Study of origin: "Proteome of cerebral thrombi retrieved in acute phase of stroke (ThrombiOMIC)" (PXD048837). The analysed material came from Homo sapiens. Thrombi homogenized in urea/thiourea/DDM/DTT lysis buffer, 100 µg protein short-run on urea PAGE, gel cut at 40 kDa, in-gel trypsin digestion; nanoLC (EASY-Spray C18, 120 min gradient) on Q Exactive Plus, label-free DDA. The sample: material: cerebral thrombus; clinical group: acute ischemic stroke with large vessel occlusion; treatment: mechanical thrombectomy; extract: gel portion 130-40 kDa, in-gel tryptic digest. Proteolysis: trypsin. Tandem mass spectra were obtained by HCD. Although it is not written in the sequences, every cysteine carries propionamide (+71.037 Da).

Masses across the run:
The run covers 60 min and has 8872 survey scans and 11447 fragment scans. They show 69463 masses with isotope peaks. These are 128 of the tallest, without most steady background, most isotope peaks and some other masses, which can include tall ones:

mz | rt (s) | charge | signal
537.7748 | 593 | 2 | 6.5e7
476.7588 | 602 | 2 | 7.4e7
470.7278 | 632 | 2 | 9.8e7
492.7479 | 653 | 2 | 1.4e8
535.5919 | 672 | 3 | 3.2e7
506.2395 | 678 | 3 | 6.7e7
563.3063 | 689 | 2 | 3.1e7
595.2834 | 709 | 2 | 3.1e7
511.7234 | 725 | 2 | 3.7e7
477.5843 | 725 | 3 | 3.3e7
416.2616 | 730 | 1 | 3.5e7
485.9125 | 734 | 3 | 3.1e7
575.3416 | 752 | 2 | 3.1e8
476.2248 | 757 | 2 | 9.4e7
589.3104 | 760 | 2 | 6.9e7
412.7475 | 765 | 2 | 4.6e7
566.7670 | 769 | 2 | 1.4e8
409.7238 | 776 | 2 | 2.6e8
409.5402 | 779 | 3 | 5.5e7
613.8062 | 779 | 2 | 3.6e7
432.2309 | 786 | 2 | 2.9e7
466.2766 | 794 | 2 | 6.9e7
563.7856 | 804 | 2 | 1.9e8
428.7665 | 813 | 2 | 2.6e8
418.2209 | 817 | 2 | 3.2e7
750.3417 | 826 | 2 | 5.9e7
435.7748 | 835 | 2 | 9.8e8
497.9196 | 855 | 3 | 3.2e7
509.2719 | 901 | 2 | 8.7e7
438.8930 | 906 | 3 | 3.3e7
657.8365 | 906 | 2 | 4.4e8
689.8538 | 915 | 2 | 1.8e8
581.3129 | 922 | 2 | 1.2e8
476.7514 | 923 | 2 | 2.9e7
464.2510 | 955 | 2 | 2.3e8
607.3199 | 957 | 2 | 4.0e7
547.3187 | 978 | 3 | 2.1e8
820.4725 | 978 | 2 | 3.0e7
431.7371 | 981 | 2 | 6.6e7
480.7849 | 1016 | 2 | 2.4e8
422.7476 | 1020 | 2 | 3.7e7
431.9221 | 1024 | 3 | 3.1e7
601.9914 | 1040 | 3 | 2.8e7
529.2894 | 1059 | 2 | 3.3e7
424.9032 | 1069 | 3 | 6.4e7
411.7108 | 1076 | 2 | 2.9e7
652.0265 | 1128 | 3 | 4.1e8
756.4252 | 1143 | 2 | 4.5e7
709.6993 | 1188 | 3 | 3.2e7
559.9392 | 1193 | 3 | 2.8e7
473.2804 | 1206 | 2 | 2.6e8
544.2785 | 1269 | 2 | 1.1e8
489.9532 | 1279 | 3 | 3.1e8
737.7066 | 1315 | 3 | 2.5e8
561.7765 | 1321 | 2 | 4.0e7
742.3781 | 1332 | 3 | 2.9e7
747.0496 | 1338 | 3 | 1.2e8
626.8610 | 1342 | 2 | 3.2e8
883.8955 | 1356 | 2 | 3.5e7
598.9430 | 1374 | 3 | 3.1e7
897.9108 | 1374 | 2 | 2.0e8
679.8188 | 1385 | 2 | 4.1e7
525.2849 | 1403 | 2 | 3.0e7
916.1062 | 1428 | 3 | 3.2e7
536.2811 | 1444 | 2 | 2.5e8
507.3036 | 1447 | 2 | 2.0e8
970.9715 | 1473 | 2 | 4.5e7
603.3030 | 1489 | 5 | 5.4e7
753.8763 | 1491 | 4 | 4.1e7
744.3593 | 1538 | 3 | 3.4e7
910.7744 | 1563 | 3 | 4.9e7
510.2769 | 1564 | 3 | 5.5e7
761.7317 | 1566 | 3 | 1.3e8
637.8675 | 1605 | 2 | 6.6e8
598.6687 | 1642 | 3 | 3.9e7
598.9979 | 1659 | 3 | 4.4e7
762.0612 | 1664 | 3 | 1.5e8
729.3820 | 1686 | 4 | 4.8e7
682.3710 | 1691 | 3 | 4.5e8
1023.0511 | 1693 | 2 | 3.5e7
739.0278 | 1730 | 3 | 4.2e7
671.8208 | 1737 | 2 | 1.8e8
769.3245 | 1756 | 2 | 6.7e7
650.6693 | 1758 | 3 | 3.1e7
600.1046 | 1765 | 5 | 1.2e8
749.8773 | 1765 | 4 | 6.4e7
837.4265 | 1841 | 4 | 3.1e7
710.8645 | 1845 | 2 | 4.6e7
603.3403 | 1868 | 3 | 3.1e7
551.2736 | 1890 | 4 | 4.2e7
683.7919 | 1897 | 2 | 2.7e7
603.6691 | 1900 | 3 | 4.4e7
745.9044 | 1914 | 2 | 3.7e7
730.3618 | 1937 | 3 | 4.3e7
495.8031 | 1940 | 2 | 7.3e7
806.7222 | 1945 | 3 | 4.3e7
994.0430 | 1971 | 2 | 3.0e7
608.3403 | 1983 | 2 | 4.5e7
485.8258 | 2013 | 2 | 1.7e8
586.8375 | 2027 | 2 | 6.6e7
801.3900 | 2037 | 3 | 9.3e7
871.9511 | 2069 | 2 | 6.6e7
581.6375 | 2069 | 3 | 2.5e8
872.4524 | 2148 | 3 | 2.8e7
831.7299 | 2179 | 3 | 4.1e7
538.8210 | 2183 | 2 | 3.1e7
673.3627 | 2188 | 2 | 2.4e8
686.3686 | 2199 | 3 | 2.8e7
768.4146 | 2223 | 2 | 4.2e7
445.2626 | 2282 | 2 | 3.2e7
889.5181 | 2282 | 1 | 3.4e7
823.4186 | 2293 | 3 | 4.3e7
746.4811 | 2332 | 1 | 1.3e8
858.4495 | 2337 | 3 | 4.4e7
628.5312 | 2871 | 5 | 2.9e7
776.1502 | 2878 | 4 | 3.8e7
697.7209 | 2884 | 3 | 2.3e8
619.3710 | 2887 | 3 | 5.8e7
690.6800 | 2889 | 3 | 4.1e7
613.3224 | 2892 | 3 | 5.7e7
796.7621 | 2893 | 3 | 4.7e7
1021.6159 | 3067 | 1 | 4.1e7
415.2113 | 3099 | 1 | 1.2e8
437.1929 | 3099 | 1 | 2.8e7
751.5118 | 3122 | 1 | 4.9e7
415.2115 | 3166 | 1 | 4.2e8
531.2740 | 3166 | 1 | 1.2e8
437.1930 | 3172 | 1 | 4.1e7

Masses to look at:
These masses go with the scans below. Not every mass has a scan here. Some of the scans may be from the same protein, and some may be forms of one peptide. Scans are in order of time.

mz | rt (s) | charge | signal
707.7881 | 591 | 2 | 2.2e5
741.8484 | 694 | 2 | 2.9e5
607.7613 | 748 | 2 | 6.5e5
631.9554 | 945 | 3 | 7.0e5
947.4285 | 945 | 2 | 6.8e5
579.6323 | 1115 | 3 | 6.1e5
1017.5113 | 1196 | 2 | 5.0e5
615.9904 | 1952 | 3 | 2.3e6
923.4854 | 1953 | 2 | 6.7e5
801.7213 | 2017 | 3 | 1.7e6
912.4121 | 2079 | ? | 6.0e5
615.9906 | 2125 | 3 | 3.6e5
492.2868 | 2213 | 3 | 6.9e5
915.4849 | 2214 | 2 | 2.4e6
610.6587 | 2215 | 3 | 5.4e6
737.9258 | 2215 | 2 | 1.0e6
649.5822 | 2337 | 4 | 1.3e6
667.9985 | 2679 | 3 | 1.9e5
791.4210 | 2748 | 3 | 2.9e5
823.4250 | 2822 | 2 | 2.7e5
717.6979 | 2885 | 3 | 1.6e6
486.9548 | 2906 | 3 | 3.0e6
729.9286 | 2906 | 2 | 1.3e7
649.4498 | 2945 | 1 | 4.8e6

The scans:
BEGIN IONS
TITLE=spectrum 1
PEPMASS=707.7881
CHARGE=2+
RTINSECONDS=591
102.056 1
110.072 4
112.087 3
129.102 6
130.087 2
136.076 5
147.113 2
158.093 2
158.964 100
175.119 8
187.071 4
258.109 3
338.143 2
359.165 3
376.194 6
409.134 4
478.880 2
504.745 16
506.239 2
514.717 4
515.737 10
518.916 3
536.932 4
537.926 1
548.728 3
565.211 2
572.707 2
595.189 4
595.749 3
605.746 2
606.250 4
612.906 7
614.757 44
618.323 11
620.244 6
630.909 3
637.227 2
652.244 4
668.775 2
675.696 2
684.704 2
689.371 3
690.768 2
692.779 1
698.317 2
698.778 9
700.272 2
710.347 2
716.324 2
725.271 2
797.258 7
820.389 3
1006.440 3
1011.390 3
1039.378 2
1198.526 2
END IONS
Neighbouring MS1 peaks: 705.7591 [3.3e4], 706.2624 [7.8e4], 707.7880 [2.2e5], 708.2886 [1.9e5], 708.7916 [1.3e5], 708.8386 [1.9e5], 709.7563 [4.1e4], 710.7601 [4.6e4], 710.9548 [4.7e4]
Putative peptide: ADAEGESDLENSR plus a sodium ion in place of a proton (+21.982 Da), site not determined 90%
Protein: Talin-1 (TLN1, Q9Y490)
Ions assigned: immonium E = 102.056, immonium R-NH3 = 112.087, y1-NH3 = 158.093, y1 = 175.119, b2 = 187.071, b3 = 258.109, y3-NH3 = 359.165, y3 = 376.194, b4 = 409.134, b6 = 595.189, y11-H2O++ = 605.746, y11-NH3++ = 606.250, y11++ = 614.757, y5 = 618.323, prec-H2O++ = 698.778, y6-NH3 = 716.324, b8 = 797.258, y7 = 820.389, y9 = 1006.440, a10 = 1011.390, b10 = 1039.378

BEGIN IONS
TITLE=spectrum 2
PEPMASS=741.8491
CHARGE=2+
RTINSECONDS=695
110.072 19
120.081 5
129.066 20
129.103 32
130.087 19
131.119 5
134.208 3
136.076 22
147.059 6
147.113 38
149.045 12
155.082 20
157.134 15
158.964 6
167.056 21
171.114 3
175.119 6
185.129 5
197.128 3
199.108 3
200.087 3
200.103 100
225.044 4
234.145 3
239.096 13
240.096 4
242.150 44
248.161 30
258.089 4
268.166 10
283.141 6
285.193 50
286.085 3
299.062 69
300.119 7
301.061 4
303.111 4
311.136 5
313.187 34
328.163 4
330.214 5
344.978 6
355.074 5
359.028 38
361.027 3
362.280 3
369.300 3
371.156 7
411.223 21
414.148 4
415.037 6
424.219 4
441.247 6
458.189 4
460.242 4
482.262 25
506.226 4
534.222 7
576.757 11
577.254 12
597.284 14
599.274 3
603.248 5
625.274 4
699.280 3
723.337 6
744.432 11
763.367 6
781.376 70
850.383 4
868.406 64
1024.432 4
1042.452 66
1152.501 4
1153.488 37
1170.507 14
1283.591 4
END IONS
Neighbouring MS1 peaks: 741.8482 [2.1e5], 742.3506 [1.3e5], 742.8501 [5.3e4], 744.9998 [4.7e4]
Putative peptide: AGALQCSPSDAYTK 99%
Protein: Talin-1 (TLN1, Q9Y490)
Ions assigned: b2 = 129.066, y1-H2O = 129.103, y1-NH3 = 130.087, immonium Y = 136.076, y1 = 147.113, int(AL-CO) = 157.134, int(AL) = 185.129, b3 = 200.103, int(LQ) = 242.150, y2 = 248.161, a4 = 285.193, int(PSD) = 300.119, int(QC) = 303.111, b4 = 313.187, int(PSDA) = 371.156, y3 = 411.223, b5-NH3 = 424.219, b5 = 441.247, y4 = 482.262, int(PSDAY) = 534.222, y10-H2O++ = 576.757, y10-H2O++ M+1 = 577.254, y5 = 597.284, y7-H2O = 763.367, y7 = 781.376, y8 = 868.406, y9-H2O = 1024.432, y9 = 1042.452, y10-H2O = 1152.501, y10-NH3 = 1153.488, y10 = 1170.507, y11 = 1283.591

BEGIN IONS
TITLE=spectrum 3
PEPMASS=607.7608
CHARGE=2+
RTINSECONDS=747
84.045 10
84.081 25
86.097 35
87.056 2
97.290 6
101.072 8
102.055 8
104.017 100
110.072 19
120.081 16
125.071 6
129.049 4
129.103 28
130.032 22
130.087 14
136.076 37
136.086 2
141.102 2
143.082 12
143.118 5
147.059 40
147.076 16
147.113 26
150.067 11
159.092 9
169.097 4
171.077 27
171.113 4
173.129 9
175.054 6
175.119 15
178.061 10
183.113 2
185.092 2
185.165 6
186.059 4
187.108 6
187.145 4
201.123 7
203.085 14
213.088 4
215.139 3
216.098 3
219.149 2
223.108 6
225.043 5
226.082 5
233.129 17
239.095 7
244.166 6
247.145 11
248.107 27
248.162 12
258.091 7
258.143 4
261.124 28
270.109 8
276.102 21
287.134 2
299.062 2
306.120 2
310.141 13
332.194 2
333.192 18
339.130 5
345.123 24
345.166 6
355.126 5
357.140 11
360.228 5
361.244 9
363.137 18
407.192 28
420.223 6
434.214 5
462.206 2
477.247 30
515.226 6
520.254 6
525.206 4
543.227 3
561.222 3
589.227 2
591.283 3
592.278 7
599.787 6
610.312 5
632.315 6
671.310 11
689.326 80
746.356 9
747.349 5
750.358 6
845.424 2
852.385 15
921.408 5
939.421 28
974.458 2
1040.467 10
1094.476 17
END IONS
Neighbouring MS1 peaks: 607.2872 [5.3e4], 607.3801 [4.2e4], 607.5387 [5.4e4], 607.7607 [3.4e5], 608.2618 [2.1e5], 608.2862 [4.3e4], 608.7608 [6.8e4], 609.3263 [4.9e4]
Putative peptide: CTSYPDGSWK 99%
Protein: Thrombospondin-1 (THBS1, P07996)
Ions assigned: immonium K-NH3 = 84.081, y1-H2O = 129.103, y1-NH3 = 130.087, immonium Y = 136.076, a1 = 147.059, y1 = 147.113, immonium W = 159.092, a2 = 248.107, b2-H2O = 258.091, int(PDG) = 270.109, b2 = 276.102, y2 = 333.192, b3-H2O = 345.123, y6++ = 345.166, int(PDGS) = 357.140, b3 = 363.137, y3 = 420.223, y4 = 477.247, y5 = 592.278, y6-H2O = 671.310, y6 = 689.326, y7 = 852.385, y8-H2O = 921.408, y8 = 939.421, y9 = 1040.467

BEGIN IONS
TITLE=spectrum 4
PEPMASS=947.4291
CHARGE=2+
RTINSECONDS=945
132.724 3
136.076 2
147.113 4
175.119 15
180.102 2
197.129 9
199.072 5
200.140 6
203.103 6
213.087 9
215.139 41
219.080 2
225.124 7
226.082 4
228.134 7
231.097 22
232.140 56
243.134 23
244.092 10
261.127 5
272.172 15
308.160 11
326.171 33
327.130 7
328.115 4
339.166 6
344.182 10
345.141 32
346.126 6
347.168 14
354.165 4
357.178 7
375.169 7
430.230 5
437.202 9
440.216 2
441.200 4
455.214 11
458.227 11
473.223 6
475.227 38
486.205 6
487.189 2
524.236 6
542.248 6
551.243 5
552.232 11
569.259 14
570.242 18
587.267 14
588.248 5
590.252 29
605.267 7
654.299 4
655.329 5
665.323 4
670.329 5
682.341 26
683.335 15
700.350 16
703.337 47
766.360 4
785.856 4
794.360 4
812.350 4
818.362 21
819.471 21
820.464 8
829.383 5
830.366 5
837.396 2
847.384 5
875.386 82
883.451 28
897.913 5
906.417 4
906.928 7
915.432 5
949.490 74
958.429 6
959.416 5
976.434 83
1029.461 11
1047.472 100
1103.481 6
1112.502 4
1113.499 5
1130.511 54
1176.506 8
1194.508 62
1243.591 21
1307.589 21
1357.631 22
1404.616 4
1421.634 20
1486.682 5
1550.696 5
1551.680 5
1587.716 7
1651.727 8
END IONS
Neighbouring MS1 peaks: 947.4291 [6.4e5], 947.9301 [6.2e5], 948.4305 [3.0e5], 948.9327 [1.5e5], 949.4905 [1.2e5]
Putative peptide: EITENLM[Oxidation]ATGDLDQDGR 99%
Protein: Plastin-2 (LCP1, P13796)
Ions assigned: y1 = 175.119, int(NL-CO) = 200.140, int(TE-CO) = 203.103, int(TE-H2O) = 213.087, a2 = 215.139, int(M[Oxidation]A) = 219.080, b2-H2O = 225.124, int(EN-H2O) = 226.082, int(NL) = 228.134, int(TE) = 231.097, y2 = 232.140, b2 = 243.134, int(EN) = 244.092, int(LM[Oxidation]) = 261.127, b3-H2O = 326.171, int(TEN-H2O) = 327.130, int(ENL-H2O) = 339.166, b3 = 344.182, int(TEN) = 345.141, y3 = 347.168, int(ENL) = 357.178, int(NLM[Oxidation]) = 375.169, b4-H2O = 455.214, int(ITEN) = 458.227, b4 = 473.223, y4 = 475.227, y10++ = 524.236, b5-H2O = 569.259, b5-NH3 = 570.242, b5 = 587.267, y5 = 590.252, y12++ = 654.299, b6-H2O = 682.341, b6 = 700.350, y6 = 703.337, y7 = 818.362, b7-H2O = 829.383, b7-NH3 = 830.366, b7 = 847.384, y8 = 875.386, prec-CH4SO++ = 915.432, y9-H2O = 958.429, y9-NH3 = 959.416, y9 = 976.434, y10-H2O = 1029.461, y10 = 1047.472, y11-CH4SO = 1130.511, y11-H2O = 1176.506, y11 = 1194.508, y12-CH4SO = 1243.591, y12 = 1307.589, y13-CH4SO = 1357.631, y13-NH3 = 1404.616, y13 = 1421.634, y14-CH4SO = 1486.682, y15-CH4SO = 1587.716, y15 = 1651.727

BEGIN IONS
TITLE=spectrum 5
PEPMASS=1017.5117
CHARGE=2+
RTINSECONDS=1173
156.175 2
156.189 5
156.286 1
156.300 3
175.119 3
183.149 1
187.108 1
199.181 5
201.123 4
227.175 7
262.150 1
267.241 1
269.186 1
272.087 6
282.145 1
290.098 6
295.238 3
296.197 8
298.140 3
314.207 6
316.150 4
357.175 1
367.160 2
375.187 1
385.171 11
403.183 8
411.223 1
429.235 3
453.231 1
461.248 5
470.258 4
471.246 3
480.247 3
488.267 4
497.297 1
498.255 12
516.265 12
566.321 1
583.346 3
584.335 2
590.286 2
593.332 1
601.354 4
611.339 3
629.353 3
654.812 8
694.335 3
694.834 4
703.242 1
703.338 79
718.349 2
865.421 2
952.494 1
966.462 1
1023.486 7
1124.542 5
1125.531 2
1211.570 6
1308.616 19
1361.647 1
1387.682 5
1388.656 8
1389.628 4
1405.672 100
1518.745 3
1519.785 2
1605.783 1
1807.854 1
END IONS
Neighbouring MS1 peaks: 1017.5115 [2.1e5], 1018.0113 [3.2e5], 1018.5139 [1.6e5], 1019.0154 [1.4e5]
Putative peptide: LLSDSLPPSTGTFQEAQSR 99%
Protein: Talin-1 (TLN1, Q9Y490)
Ions assigned: y1 = 175.119, a2 = 199.181, int(LS) = 201.123, b2 = 227.175, y2 = 262.150, int(SDS-H2O) = 272.087, int(PPS) = 282.145, int(SDS) = 290.098, b3-H2O = 296.197, int(LSD-H2O) = 298.140, b3 = 314.207, int(LSD) = 316.150, int(LSDS) = 403.183, b4-H2O = 411.223, b4 = 429.235, y4 = 461.248, b5-H2O = 498.255, b5 = 516.265, y5 = 590.286, a6 = 601.354, b6-H2O = 611.339, b6 = 629.353, y12++ = 654.812, y13-H2O++ = 694.335, y13-NH3++ = 694.834, y13++ = 703.338, y6 = 718.349, y7 = 865.421, y8 = 966.462, y9 = 1023.486, y10 = 1124.542, y11 = 1211.570, y12 = 1308.616, y13-NH3 = 1388.656, y13 = 1405.672, y14 = 1518.745, y15 = 1605.783, y17 = 1807.854

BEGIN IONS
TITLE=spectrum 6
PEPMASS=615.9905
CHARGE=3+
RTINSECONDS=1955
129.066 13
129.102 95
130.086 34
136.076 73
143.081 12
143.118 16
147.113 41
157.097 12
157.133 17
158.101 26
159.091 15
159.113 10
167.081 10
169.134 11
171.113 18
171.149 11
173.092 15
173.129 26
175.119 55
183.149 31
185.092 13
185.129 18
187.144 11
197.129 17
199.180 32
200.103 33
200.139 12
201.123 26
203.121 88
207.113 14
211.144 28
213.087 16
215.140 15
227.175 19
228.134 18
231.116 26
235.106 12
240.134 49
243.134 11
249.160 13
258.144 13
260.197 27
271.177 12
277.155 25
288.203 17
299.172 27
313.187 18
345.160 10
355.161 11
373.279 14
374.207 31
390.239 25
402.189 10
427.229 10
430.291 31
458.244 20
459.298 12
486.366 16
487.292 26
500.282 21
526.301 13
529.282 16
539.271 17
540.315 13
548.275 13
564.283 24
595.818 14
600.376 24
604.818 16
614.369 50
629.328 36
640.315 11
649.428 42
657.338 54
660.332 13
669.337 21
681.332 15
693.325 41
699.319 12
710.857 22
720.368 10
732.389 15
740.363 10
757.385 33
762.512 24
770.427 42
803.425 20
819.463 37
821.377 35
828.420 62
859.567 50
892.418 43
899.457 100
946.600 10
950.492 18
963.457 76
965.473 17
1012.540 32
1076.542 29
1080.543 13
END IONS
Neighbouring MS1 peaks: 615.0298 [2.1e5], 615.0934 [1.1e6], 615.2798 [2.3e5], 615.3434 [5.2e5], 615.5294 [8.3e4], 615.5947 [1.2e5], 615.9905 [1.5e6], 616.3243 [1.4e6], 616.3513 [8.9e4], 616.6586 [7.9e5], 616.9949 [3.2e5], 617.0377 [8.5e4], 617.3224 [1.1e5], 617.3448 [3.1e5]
Putative peptide: MVGGIAQIIAAQEEM[Oxidation]LR 99%
Protein: Talin-1 (TLN1, Q9Y490)
Ions assigned: y1 = 175.119, a2 = 203.121, int(GGI) = 228.134, b2 = 231.116, y2-NH3 = 271.177, y2 = 288.203, int(GGIA) = 299.172, int(IAQ) = 313.187, b4 = 345.160, y6-H2O++ = 402.189, b5 = 458.244, y4-CH4SO = 500.282, b6 = 529.282, y4 = 564.283, y5-CH4SO = 629.328, b7-NH3 = 640.315, b7 = 657.338, y5 = 693.325, y6-CH4SO = 757.385, b8 = 770.427, y6 = 821.377, y7-CH4SO = 828.420, y7 = 892.418, y8-CH4SO = 899.457, y8 = 963.457, y9-CH4SO = 1012.540, y9 = 1076.542

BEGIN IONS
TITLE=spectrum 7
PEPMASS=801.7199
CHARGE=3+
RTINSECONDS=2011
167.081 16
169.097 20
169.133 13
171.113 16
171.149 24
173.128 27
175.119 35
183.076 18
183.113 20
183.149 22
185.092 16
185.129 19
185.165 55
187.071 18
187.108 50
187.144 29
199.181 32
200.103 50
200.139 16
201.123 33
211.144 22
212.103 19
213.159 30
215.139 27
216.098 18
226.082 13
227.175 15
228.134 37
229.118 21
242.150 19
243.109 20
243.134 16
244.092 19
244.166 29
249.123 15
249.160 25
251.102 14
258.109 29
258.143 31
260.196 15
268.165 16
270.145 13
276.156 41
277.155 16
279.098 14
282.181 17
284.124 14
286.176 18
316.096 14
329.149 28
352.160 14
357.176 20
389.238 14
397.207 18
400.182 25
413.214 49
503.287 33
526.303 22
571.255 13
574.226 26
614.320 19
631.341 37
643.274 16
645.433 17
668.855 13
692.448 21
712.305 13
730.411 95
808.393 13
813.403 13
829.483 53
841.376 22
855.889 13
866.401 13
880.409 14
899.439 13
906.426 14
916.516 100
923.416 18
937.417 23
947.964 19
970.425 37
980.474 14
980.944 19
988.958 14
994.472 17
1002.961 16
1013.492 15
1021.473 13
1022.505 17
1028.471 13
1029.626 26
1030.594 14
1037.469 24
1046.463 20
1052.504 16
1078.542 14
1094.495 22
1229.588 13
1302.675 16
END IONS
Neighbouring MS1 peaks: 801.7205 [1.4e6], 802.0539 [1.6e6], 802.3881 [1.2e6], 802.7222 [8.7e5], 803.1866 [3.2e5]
Putative peptide: AQEACGPLEMDSALSVVQNLEK 99%
Protein: Talin-1 (TLN1, Q9Y490)
Ions assigned: b2-NH3 = 183.076, b2 = 200.103, y2-H2O = 258.143, int(GPL) = 268.165, y2 = 276.156, int(SVV) = 286.176, b3 = 329.149, int(NLE) = 357.176, y3 = 389.238, int(GPLE) = 397.207, b4 = 400.182, y4 = 503.287, b5 = 574.226, y5-NH3 = 614.320, y5 = 631.341, y6 = 730.411, y7 = 829.483, b8 = 841.376, y8 = 916.516, b9 = 970.425, y12 = 1302.675

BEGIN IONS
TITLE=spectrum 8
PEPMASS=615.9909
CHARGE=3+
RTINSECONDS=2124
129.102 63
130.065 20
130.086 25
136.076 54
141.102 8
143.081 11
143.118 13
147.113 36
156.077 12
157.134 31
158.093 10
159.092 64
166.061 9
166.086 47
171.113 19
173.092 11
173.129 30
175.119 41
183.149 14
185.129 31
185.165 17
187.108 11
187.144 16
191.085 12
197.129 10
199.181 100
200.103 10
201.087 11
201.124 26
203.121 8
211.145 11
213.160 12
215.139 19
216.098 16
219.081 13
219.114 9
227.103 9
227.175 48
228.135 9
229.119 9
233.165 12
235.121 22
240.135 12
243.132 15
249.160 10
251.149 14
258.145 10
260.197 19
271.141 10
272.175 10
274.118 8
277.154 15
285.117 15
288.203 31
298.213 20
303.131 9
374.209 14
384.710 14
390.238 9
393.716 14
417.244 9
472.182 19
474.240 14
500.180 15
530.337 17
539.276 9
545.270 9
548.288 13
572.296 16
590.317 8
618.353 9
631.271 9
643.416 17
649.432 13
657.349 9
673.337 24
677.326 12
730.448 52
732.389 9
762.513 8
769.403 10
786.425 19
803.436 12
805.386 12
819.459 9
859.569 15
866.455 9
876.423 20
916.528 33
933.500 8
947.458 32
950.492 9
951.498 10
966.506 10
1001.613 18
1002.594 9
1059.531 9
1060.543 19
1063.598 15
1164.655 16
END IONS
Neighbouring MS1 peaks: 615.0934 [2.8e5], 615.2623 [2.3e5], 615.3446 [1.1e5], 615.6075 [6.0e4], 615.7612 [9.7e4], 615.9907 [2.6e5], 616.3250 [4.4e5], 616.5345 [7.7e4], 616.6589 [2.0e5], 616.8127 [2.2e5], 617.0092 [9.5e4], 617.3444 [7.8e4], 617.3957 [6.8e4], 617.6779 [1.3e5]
Putative peptide: M[Oxidation]VGGIAQIIAAQEEMLR 99%
Protein: Talin-1 (TLN1, Q9Y490)
Ions assigned: y1-NH3 = 158.093, y1 = 175.119, a2 = 219.114, b3-CH4SO = 240.135, y2 = 288.203, b5 = 474.240, b6 = 545.270, y4 = 548.288, b7 = 673.337, y5 = 677.326, b8-NH3 = 769.403, b8 = 786.425, y6 = 805.386, y7 = 876.423, y8 = 947.458, y9 = 1060.543

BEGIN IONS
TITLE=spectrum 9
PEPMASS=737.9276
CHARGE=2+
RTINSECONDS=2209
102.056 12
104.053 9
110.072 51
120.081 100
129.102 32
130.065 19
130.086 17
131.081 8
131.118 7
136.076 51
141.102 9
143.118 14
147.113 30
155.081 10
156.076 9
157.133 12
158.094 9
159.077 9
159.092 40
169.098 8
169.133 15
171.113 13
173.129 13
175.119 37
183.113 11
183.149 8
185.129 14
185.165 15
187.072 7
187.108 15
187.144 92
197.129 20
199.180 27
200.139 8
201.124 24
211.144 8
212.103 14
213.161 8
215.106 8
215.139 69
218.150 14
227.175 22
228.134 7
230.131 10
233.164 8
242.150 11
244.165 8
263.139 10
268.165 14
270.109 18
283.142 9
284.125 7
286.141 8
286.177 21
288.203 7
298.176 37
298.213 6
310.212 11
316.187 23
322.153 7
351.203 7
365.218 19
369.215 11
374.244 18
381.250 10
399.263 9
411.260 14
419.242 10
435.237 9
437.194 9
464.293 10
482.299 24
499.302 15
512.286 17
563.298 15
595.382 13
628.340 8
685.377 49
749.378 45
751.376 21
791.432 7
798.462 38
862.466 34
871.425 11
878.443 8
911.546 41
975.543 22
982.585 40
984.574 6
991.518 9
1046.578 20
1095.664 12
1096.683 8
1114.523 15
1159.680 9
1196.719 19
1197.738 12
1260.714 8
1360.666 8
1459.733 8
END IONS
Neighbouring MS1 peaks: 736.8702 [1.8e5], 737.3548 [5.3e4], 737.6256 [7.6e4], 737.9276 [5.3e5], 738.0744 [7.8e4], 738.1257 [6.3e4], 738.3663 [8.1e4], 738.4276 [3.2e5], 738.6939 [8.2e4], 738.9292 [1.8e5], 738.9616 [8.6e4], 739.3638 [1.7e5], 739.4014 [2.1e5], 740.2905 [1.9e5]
Putative peptide: TLTLALIWQLM[Oxidation]R 99%
Protein: Plastin-2 (LCP1, P13796)
Ions assigned: immonium M = 104.053, y1-NH3 = 158.094, immonium W = 159.092, y1 = 175.119, a2 = 187.144, b2-H2O = 197.129, b2 = 215.139, int(TLA-H2O) = 268.165, int(TLA) = 286.177, b3-H2O = 298.176, int(LAL) = 298.213, b3 = 316.187, y2 = 322.153, int(LTLA) = 399.263, b4-H2O = 411.260, y3 = 435.237, b5-H2O = 482.299, y4-CH4SO = 499.302, y4 = 563.298, b6-H2O = 595.382, y5-CH4SO = 685.377, y5 = 749.378, y6-CH4SO = 798.462, y6 = 862.466, y7-CH4SO = 911.546, y7 = 975.543, y8-CH4SO = 982.585, y8 = 1046.578, y9-CH4SO = 1095.664, y10-CH4SO = 1196.719, y10 = 1260.714

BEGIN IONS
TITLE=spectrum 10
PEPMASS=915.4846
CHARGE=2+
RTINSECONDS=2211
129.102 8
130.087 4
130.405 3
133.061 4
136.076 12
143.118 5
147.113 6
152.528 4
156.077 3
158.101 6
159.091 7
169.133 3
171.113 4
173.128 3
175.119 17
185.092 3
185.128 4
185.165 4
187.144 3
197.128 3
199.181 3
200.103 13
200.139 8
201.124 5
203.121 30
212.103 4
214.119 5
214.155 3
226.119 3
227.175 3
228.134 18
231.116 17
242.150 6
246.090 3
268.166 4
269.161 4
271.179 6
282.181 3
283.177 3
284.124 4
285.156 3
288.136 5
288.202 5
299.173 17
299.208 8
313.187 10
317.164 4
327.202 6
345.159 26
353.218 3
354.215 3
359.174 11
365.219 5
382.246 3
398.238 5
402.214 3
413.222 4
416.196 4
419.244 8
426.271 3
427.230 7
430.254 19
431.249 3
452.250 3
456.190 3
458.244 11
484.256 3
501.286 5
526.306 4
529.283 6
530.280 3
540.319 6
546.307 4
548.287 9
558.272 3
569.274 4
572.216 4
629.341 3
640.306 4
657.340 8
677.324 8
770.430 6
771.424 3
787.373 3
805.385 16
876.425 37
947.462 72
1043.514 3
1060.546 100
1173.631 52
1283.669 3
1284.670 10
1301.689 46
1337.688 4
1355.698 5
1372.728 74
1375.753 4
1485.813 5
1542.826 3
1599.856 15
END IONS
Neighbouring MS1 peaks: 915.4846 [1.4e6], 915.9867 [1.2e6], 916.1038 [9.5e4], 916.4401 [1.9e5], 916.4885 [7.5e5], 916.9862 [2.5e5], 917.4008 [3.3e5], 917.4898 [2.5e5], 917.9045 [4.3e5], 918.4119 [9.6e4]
Relative to scan 6, this peptide measures about 16.00 Da lighter. Shared peaks include scan 6's b2, b4, b5, b6, b7, b8, y1 and y2. Shifted by that mass: that scan's y4 to 548.287, y5 to 677.324, y6 to 805.385, y7 to 876.425, y8 to 947.462.
Putative peptide: MVGGIAQIIAAQEEMLR 99%
Protein: Talin-1 (TLN1, Q9Y490)
Ions assigned: int(GI-CO) = 143.118, int(GI) = 171.113, y1 = 175.119, int(IA) = 185.128, int(II-CO) = 199.181, int(AQ) = 200.103, a2 = 203.121, int(VGG) = 214.119, int(QI-CO) = 214.155, int(II) = 227.175, int(GGI) = 228.134, b2 = 231.116, int(QI) = 242.150, y2-NH3 = 271.179, b3 = 288.136, y2 = 288.202, int(GGIA) = 299.173, int(IAQ) = 313.187, a4 = 317.164, int(VGGI) = 327.202, b4 = 345.159, y3-NH3 = 402.214, y3 = 419.244, int(IAQI) = 426.271, b5 = 458.244, a6 = 501.286, b6 = 529.283, y4-H2O = 530.280, y4 = 548.287, a7 = 629.341, b7 = 657.340, y5 = 677.324, b8 = 770.430, y6-H2O = 787.373, y6 = 805.385, y7 = 876.425, y8 = 947.462, y9-NH3 = 1043.514, y9 = 1060.546, y10 = 1173.631, y11-H2O = 1283.669, y11-NH3 = 1284.670, y11 = 1301.689, y12-NH3 = 1355.698, y12 = 1372.728, y13 = 1485.813, y14 = 1542.826, y15 = 1599.856

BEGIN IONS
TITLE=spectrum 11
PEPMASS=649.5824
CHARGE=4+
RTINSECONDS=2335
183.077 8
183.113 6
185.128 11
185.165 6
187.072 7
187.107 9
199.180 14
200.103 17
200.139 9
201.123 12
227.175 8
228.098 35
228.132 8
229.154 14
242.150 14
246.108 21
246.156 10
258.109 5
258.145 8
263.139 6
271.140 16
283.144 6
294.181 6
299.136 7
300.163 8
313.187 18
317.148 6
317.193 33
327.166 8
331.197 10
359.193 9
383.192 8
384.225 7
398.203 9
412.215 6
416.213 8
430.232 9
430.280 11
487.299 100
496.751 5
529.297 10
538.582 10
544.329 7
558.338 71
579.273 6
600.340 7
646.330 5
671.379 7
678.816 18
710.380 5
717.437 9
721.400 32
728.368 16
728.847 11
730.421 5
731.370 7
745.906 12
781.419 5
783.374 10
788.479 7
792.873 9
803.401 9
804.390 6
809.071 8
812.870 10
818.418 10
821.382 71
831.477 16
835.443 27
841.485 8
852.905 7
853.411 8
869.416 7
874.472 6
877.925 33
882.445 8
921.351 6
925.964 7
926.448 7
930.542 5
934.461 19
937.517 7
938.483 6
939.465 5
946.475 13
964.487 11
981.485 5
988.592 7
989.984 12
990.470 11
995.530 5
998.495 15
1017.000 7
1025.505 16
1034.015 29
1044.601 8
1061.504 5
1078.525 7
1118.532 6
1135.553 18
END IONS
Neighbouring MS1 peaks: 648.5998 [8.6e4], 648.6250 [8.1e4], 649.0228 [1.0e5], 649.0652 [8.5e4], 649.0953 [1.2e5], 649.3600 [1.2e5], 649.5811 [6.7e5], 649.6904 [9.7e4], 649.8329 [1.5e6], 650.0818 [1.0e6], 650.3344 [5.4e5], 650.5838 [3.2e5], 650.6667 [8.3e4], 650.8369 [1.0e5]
Putative peptide: AVSSAIAQLLGEVAQGNENYAGIAAR with a sodium ion in place of a proton (+21.982 Da); the site is not settled 90%
Protein: Talin-1 (TLN1, Q9Y490)
Ions assigned: int(AI) = 185.128, int(VS) = 187.107, int(LL-CO) = 199.180, int(AQ) = 200.103, int(LL) = 227.175, int(SSA-H2O) = 228.098, int(QL) = 242.150, int(SSA) = 246.108, y2 = 246.156, b3 = 258.145, y3-NH3 = 300.163, int(IAQ) = 313.187, y3 = 317.193, b4-H2O = 327.166, int(SSAI) = 359.193, int(AIAQ) = 384.225, b5-H2O = 398.203, b5 = 416.213, y4 = 430.280, y5 = 487.299, b6 = 529.297, y6 = 558.338, b7 = 600.340, b8-H2O = 710.380, y7 = 721.400, y15++ = 792.873, y16-NH3++ = 812.870, y8-NH3 = 818.418, y16++ = 821.382, y8 = 835.443, b9 = 841.485, y17-NH3++ = 869.416, y17++ = 877.925, y18-NH3++ = 925.964, y18++ = 934.461, y9-H2O = 946.475, y9 = 964.487, y19-NH3++ = 989.984, y19++ = 998.495, y20-NH3++ = 1025.505, y20++ = 1034.015, y10-NH3 = 1061.504, y10 = 1078.525, y11-NH3 = 1118.532, y11 = 1135.553

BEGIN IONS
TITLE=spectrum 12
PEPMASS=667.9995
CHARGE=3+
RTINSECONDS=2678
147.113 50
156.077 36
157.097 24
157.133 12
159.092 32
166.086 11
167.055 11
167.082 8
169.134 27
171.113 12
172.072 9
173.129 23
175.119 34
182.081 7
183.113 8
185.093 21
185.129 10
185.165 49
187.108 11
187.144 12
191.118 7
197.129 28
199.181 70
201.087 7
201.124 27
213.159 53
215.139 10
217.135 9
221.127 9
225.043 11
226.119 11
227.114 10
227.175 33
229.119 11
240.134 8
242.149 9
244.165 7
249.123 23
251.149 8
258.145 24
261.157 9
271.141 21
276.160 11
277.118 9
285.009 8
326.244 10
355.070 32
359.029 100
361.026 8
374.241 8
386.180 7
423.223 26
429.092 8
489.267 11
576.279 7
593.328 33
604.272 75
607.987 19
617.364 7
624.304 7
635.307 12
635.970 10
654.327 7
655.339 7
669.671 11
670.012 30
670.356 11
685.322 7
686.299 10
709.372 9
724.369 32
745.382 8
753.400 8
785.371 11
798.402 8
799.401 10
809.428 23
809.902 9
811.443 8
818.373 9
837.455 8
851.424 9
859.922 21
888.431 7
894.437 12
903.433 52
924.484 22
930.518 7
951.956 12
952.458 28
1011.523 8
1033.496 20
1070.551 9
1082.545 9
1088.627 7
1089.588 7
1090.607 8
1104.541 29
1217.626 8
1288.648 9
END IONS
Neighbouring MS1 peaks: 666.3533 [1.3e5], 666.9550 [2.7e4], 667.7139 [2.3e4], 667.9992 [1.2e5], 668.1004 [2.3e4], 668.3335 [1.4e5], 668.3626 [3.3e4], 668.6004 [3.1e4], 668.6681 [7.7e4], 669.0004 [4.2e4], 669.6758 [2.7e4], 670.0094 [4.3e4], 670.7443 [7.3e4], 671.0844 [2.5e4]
Putative peptide: no reliable match

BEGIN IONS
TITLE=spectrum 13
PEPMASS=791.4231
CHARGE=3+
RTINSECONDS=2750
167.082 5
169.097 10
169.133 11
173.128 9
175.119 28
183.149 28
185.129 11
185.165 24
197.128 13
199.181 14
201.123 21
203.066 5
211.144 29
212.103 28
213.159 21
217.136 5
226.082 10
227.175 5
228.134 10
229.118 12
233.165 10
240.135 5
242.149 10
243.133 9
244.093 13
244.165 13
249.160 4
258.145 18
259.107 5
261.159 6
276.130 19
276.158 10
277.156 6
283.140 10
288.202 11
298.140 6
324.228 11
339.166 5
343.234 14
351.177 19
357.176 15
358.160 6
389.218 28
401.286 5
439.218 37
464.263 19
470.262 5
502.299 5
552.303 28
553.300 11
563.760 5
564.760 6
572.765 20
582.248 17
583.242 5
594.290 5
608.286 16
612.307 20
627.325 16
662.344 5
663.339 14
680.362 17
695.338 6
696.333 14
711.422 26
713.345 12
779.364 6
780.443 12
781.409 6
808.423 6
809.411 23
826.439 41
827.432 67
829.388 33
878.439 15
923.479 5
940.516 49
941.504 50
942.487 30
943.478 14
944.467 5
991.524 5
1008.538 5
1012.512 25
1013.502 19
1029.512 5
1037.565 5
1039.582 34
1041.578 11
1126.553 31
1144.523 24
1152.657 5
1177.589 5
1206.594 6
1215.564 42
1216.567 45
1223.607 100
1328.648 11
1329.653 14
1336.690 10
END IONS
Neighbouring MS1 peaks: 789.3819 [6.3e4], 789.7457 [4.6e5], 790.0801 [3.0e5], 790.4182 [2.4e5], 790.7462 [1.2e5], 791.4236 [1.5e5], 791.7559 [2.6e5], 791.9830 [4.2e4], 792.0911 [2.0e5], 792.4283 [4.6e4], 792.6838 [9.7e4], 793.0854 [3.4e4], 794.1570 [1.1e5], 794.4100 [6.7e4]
Putative peptide: ENLQDLLPILPNADDYFLLR 99%
Protein: SEC14-like protein 4 (SEC14L4, Q9UDX3)
Ions assigned: y1 = 175.119, b2-H2O = 226.082, b2 = 244.093, int(PNA) = 283.140, y2 = 288.202, int(LLP) = 324.228, b3-H2O = 339.166, b3 = 357.176, y3 = 401.286, int(LQDL) = 470.262, b5-H2O = 582.248, b5-NH3 = 583.242, y10++ = 612.307, b6-H2O = 695.338, y5 = 711.422, b6 = 713.345, b7-H2O = 808.423, b7-NH3 = 809.411, b7 = 826.439, b8 = 923.479, y17++ = 1008.538, y8 = 1012.512, y9 = 1126.553, y10 = 1223.607, y11 = 1336.690

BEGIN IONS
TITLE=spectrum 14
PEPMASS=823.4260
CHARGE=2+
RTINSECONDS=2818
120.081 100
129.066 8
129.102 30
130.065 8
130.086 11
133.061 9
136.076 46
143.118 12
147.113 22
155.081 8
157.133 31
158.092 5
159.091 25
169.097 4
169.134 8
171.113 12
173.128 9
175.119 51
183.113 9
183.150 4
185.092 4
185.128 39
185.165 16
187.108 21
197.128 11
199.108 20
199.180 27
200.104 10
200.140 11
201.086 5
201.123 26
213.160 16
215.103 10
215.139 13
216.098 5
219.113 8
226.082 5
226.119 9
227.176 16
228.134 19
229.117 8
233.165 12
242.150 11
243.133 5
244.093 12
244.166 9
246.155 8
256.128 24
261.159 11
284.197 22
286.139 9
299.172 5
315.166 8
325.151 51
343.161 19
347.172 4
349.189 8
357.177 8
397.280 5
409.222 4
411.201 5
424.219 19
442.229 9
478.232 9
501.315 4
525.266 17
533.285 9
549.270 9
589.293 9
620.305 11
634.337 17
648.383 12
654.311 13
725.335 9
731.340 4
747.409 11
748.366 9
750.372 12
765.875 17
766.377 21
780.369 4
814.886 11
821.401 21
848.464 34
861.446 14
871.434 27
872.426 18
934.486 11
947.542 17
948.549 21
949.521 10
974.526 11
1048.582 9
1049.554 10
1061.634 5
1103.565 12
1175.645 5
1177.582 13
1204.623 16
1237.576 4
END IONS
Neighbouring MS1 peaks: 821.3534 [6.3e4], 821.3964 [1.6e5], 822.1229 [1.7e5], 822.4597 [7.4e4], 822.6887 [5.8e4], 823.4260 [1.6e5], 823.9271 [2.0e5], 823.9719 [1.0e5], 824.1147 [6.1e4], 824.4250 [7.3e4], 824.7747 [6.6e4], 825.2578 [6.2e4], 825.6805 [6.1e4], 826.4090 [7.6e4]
Putative peptide: [Formyl]-VAGSVTELIQAAEAMK 85%
Protein: Talin-1 (TLN1, Q9Y490)
Ions assigned: y1-H2O = 129.102, y1-NH3 = 130.086, y1 = 147.113, a2 = 171.113, b2 = 199.108, int(AGS) = 216.098, a3 = 228.134, b3 = 256.128, a4 = 315.166, b4-H2O = 325.151, b4 = 343.161, y3 = 349.189, b5-H2O = 424.219, b5 = 442.229, y4 = 478.232, b6-H2O = 525.266, y5 = 549.270, y6 = 620.305, b7-H2O = 654.311, y7-NH3 = 731.340, y7 = 748.366, y8 = 861.446, y9 = 974.526, y10 = 1103.565, y11 = 1204.623

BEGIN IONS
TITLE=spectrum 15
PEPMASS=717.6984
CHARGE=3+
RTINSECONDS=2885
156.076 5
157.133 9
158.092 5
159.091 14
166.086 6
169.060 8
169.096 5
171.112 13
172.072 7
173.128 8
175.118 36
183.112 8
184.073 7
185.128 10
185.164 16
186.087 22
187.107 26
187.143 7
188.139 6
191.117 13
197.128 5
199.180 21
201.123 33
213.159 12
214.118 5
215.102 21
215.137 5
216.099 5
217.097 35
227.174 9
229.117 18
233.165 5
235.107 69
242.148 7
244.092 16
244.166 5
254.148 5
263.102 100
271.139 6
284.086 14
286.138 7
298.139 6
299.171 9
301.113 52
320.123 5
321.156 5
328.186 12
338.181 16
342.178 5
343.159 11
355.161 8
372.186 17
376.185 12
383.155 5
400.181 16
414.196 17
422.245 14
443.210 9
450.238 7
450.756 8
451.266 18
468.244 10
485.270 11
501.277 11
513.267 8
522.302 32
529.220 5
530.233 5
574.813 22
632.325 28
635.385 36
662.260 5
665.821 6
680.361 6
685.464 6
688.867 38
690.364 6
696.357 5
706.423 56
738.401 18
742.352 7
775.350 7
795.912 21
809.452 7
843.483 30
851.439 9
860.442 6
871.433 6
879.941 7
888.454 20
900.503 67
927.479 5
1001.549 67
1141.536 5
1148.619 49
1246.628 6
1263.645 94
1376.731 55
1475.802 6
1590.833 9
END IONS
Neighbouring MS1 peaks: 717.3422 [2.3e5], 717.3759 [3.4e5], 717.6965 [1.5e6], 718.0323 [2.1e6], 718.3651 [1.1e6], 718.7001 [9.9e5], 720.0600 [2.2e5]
Putative peptide: FDLGQDVIDFTGHALALYR 99%
Protein: Rab GDP dissociation inhibitor beta (GDI2, P50395) (or a close relative)
Ions assigned: int(AL-CO) = 157.133, y1-NH3 = 158.092, int(LG) = 171.112, y1 = 175.118, int(AL) = 185.128, int(VI-CO) = 185.164, int(GQ) = 186.087, int(DV-CO) = 187.107, int(DL-CO) = 201.123, int(VI) = 213.159, int(DV) = 215.102, int(QD-CO) = 216.099, int(DL) = 229.117, a2 = 235.107, int(QD) = 244.092, b2 = 263.102, int(DLG) = 286.138, int(LGQ) = 299.171, int(GQD) = 301.113, y2-NH3 = 321.156, int(DVI) = 328.186, y2 = 338.181, int(QDV) = 343.159, b3 = 376.185, int(GQDV) = 400.181, int(DLGQ) = 414.196, y7++ = 422.245, int(DVID) = 443.210, y8++ = 450.756, y3 = 451.266, y9++ = 501.277, y4 = 522.302, y10++ = 574.813, y11++ = 632.325, y5 = 635.385, y12++ = 688.867, y6 = 706.423, y13++ = 738.401, y14++ = 795.912, y7 = 843.483, y15-NH3++ = 851.439, y16-NH3++ = 879.941, y8 = 900.503, y9 = 1001.549, y10 = 1148.619, y11-NH3 = 1246.628, y11 = 1263.645, y12 = 1376.731, y13 = 1475.802, y14 = 1590.833

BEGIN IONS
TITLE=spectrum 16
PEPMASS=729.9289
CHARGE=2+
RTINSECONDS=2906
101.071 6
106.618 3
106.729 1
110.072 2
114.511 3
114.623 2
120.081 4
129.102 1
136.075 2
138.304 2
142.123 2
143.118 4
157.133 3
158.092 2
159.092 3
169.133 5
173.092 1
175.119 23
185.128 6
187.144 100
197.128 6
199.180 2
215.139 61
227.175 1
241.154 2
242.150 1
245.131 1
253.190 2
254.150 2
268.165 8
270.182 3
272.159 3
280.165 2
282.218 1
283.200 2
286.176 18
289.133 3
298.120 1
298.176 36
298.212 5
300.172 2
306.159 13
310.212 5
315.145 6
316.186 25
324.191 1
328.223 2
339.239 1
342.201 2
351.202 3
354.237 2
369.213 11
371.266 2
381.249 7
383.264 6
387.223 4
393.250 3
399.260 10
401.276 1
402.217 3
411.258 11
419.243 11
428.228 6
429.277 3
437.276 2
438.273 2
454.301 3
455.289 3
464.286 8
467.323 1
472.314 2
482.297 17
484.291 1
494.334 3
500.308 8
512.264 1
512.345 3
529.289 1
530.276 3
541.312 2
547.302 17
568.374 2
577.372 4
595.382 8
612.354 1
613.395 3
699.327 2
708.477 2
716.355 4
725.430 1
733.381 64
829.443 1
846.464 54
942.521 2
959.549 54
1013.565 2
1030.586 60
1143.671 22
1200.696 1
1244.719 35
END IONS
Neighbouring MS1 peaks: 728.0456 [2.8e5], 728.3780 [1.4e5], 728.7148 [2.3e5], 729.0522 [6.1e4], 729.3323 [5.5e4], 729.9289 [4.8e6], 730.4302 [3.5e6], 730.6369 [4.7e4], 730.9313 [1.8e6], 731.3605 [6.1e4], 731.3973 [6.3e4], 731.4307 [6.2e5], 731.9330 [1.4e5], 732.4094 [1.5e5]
Relative to scan 9, this peptide measures about 16.00 Da lighter. Shared peaks include that scan's b2, b3 and y1. Moved by the same mass: that scan's y2 to 306.159, y3 to 419.243, y4 to 547.302, y5 to 733.381, y6 to 846.464.
Putative peptide: TLTLALIWQLMR 99%
Protein: Plastin-2 (LCP1, P13796)
Ions assigned: immonium Q = 101.071, int(LA-CO) = 157.133, y1-NH3 = 158.092, immonium W = 159.092, y1 = 175.119, int(LA) = 185.128, a2 = 187.144, b2-H2O = 197.128, int(LI-CO) = 199.180, b2 = 215.139, int(LI) = 227.175, int(QL) = 242.150, int(LM) = 245.131, int(TLA-H2O) = 268.165, int(TLA) = 286.176, y2-NH3 = 289.133, b3-H2O = 298.176, int(LAL) = 298.212, int(IW) = 300.172, y2 = 306.159, int(LTL-H2O) = 310.212, int(WQ) = 315.145, b3 = 316.186, int(LTL) = 328.223, int(LTLA) = 399.260, y3-NH3 = 402.217, b4-H2O = 411.258, y3 = 419.243, int(IWQ) = 428.228, a5 = 472.314, b5-H2O = 482.297, int(ALIW) = 484.291, b5 = 500.308, y4-H2O = 529.289, y4-NH3 = 530.276, int(LIWQ) = 541.312, y4 = 547.302, b6-H2O = 595.382, b6 = 613.395, y5-NH3 = 716.355, y5 = 733.381, y6-NH3 = 829.443, y6 = 846.464, y7-NH3 = 942.521, y7 = 959.549, y8-NH3 = 1013.565, y8 = 1030.586, y9 = 1143.671, y10 = 1244.719

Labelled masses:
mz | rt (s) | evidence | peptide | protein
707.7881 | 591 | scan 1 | ADAEGESDLENSR, carrying a sodium ion in place of a proton (+21.982 Da) at an undetermined site | TLN1
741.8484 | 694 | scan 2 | AGALQCSPSDAYTK | TLN1
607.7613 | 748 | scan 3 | CTSYPDGSWK | THBS1
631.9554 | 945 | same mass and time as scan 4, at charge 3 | EITENLM[Oxidation]ATGDLDQDGR | LCP1
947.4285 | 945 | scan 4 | EITENLM[Oxidation]ATGDLDQDGR | LCP1
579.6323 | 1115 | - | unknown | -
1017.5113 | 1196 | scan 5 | LLSDSLPPSTGTFQEAQSR | TLN1
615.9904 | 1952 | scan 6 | MVGGIAQIIAAQEEM[Oxidation]LR | TLN1
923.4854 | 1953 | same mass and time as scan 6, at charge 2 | MVGGIAQIIAAQEEM[Oxidation]LR | TLN1
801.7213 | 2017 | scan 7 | AQEACGPLEMDSALSVVQNLEK | TLN1
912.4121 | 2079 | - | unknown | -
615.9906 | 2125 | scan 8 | M[Oxidation]VGGIAQIIAAQEEMLR | TLN1
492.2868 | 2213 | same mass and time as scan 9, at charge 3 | TLTLALIWQLM[Oxidation]R | LCP1
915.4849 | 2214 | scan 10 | MVGGIAQIIAAQEEMLR | TLN1
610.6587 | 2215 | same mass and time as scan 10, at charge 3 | MVGGIAQIIAAQEEMLR | TLN1
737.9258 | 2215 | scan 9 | TLTLALIWQLM[Oxidation]R | LCP1
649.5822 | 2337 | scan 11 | AVSSAIAQLLGEVAQGNENYAGIAAR with a sodium ion in place of a proton (+21.982 Da) (unlocalised) | TLN1
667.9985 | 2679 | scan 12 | unknown | -
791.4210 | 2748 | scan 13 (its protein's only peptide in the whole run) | ENLQDLLPILPNADDYFLLR | SEC14L4 (rests on one peptide)
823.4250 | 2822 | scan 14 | [Formyl]-VAGSVTELIQAAEAMK | TLN1
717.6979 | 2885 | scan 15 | FDLGQDVIDFTGHALALYR | GDI2 (or a close relative)
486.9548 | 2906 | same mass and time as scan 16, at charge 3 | TLTLALIWQLMR | LCP1
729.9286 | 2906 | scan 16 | TLTLALIWQLMR | LCP1
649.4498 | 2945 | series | likely an ethoxylated polymer, one of a series 44.026 Da apart in neutral mass | -

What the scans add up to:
- Scans 1, 2, 5, 6, 7, 8, 10, 11 and 14: 7 peptides of Talin-1 (TLN1, Q9Y490). These scans cover residues 842-854, 1041-1062, 1097-1122, 1223-1241, 1934-1947, 2276-2291 and 2494-2510 of its 2541 residues.
- Scans 4, 9 and 16: 2 peptides of Plastin-2 (LCP1, P13796). These scans cover residues 52-68 and 489-500 of its 627 residues.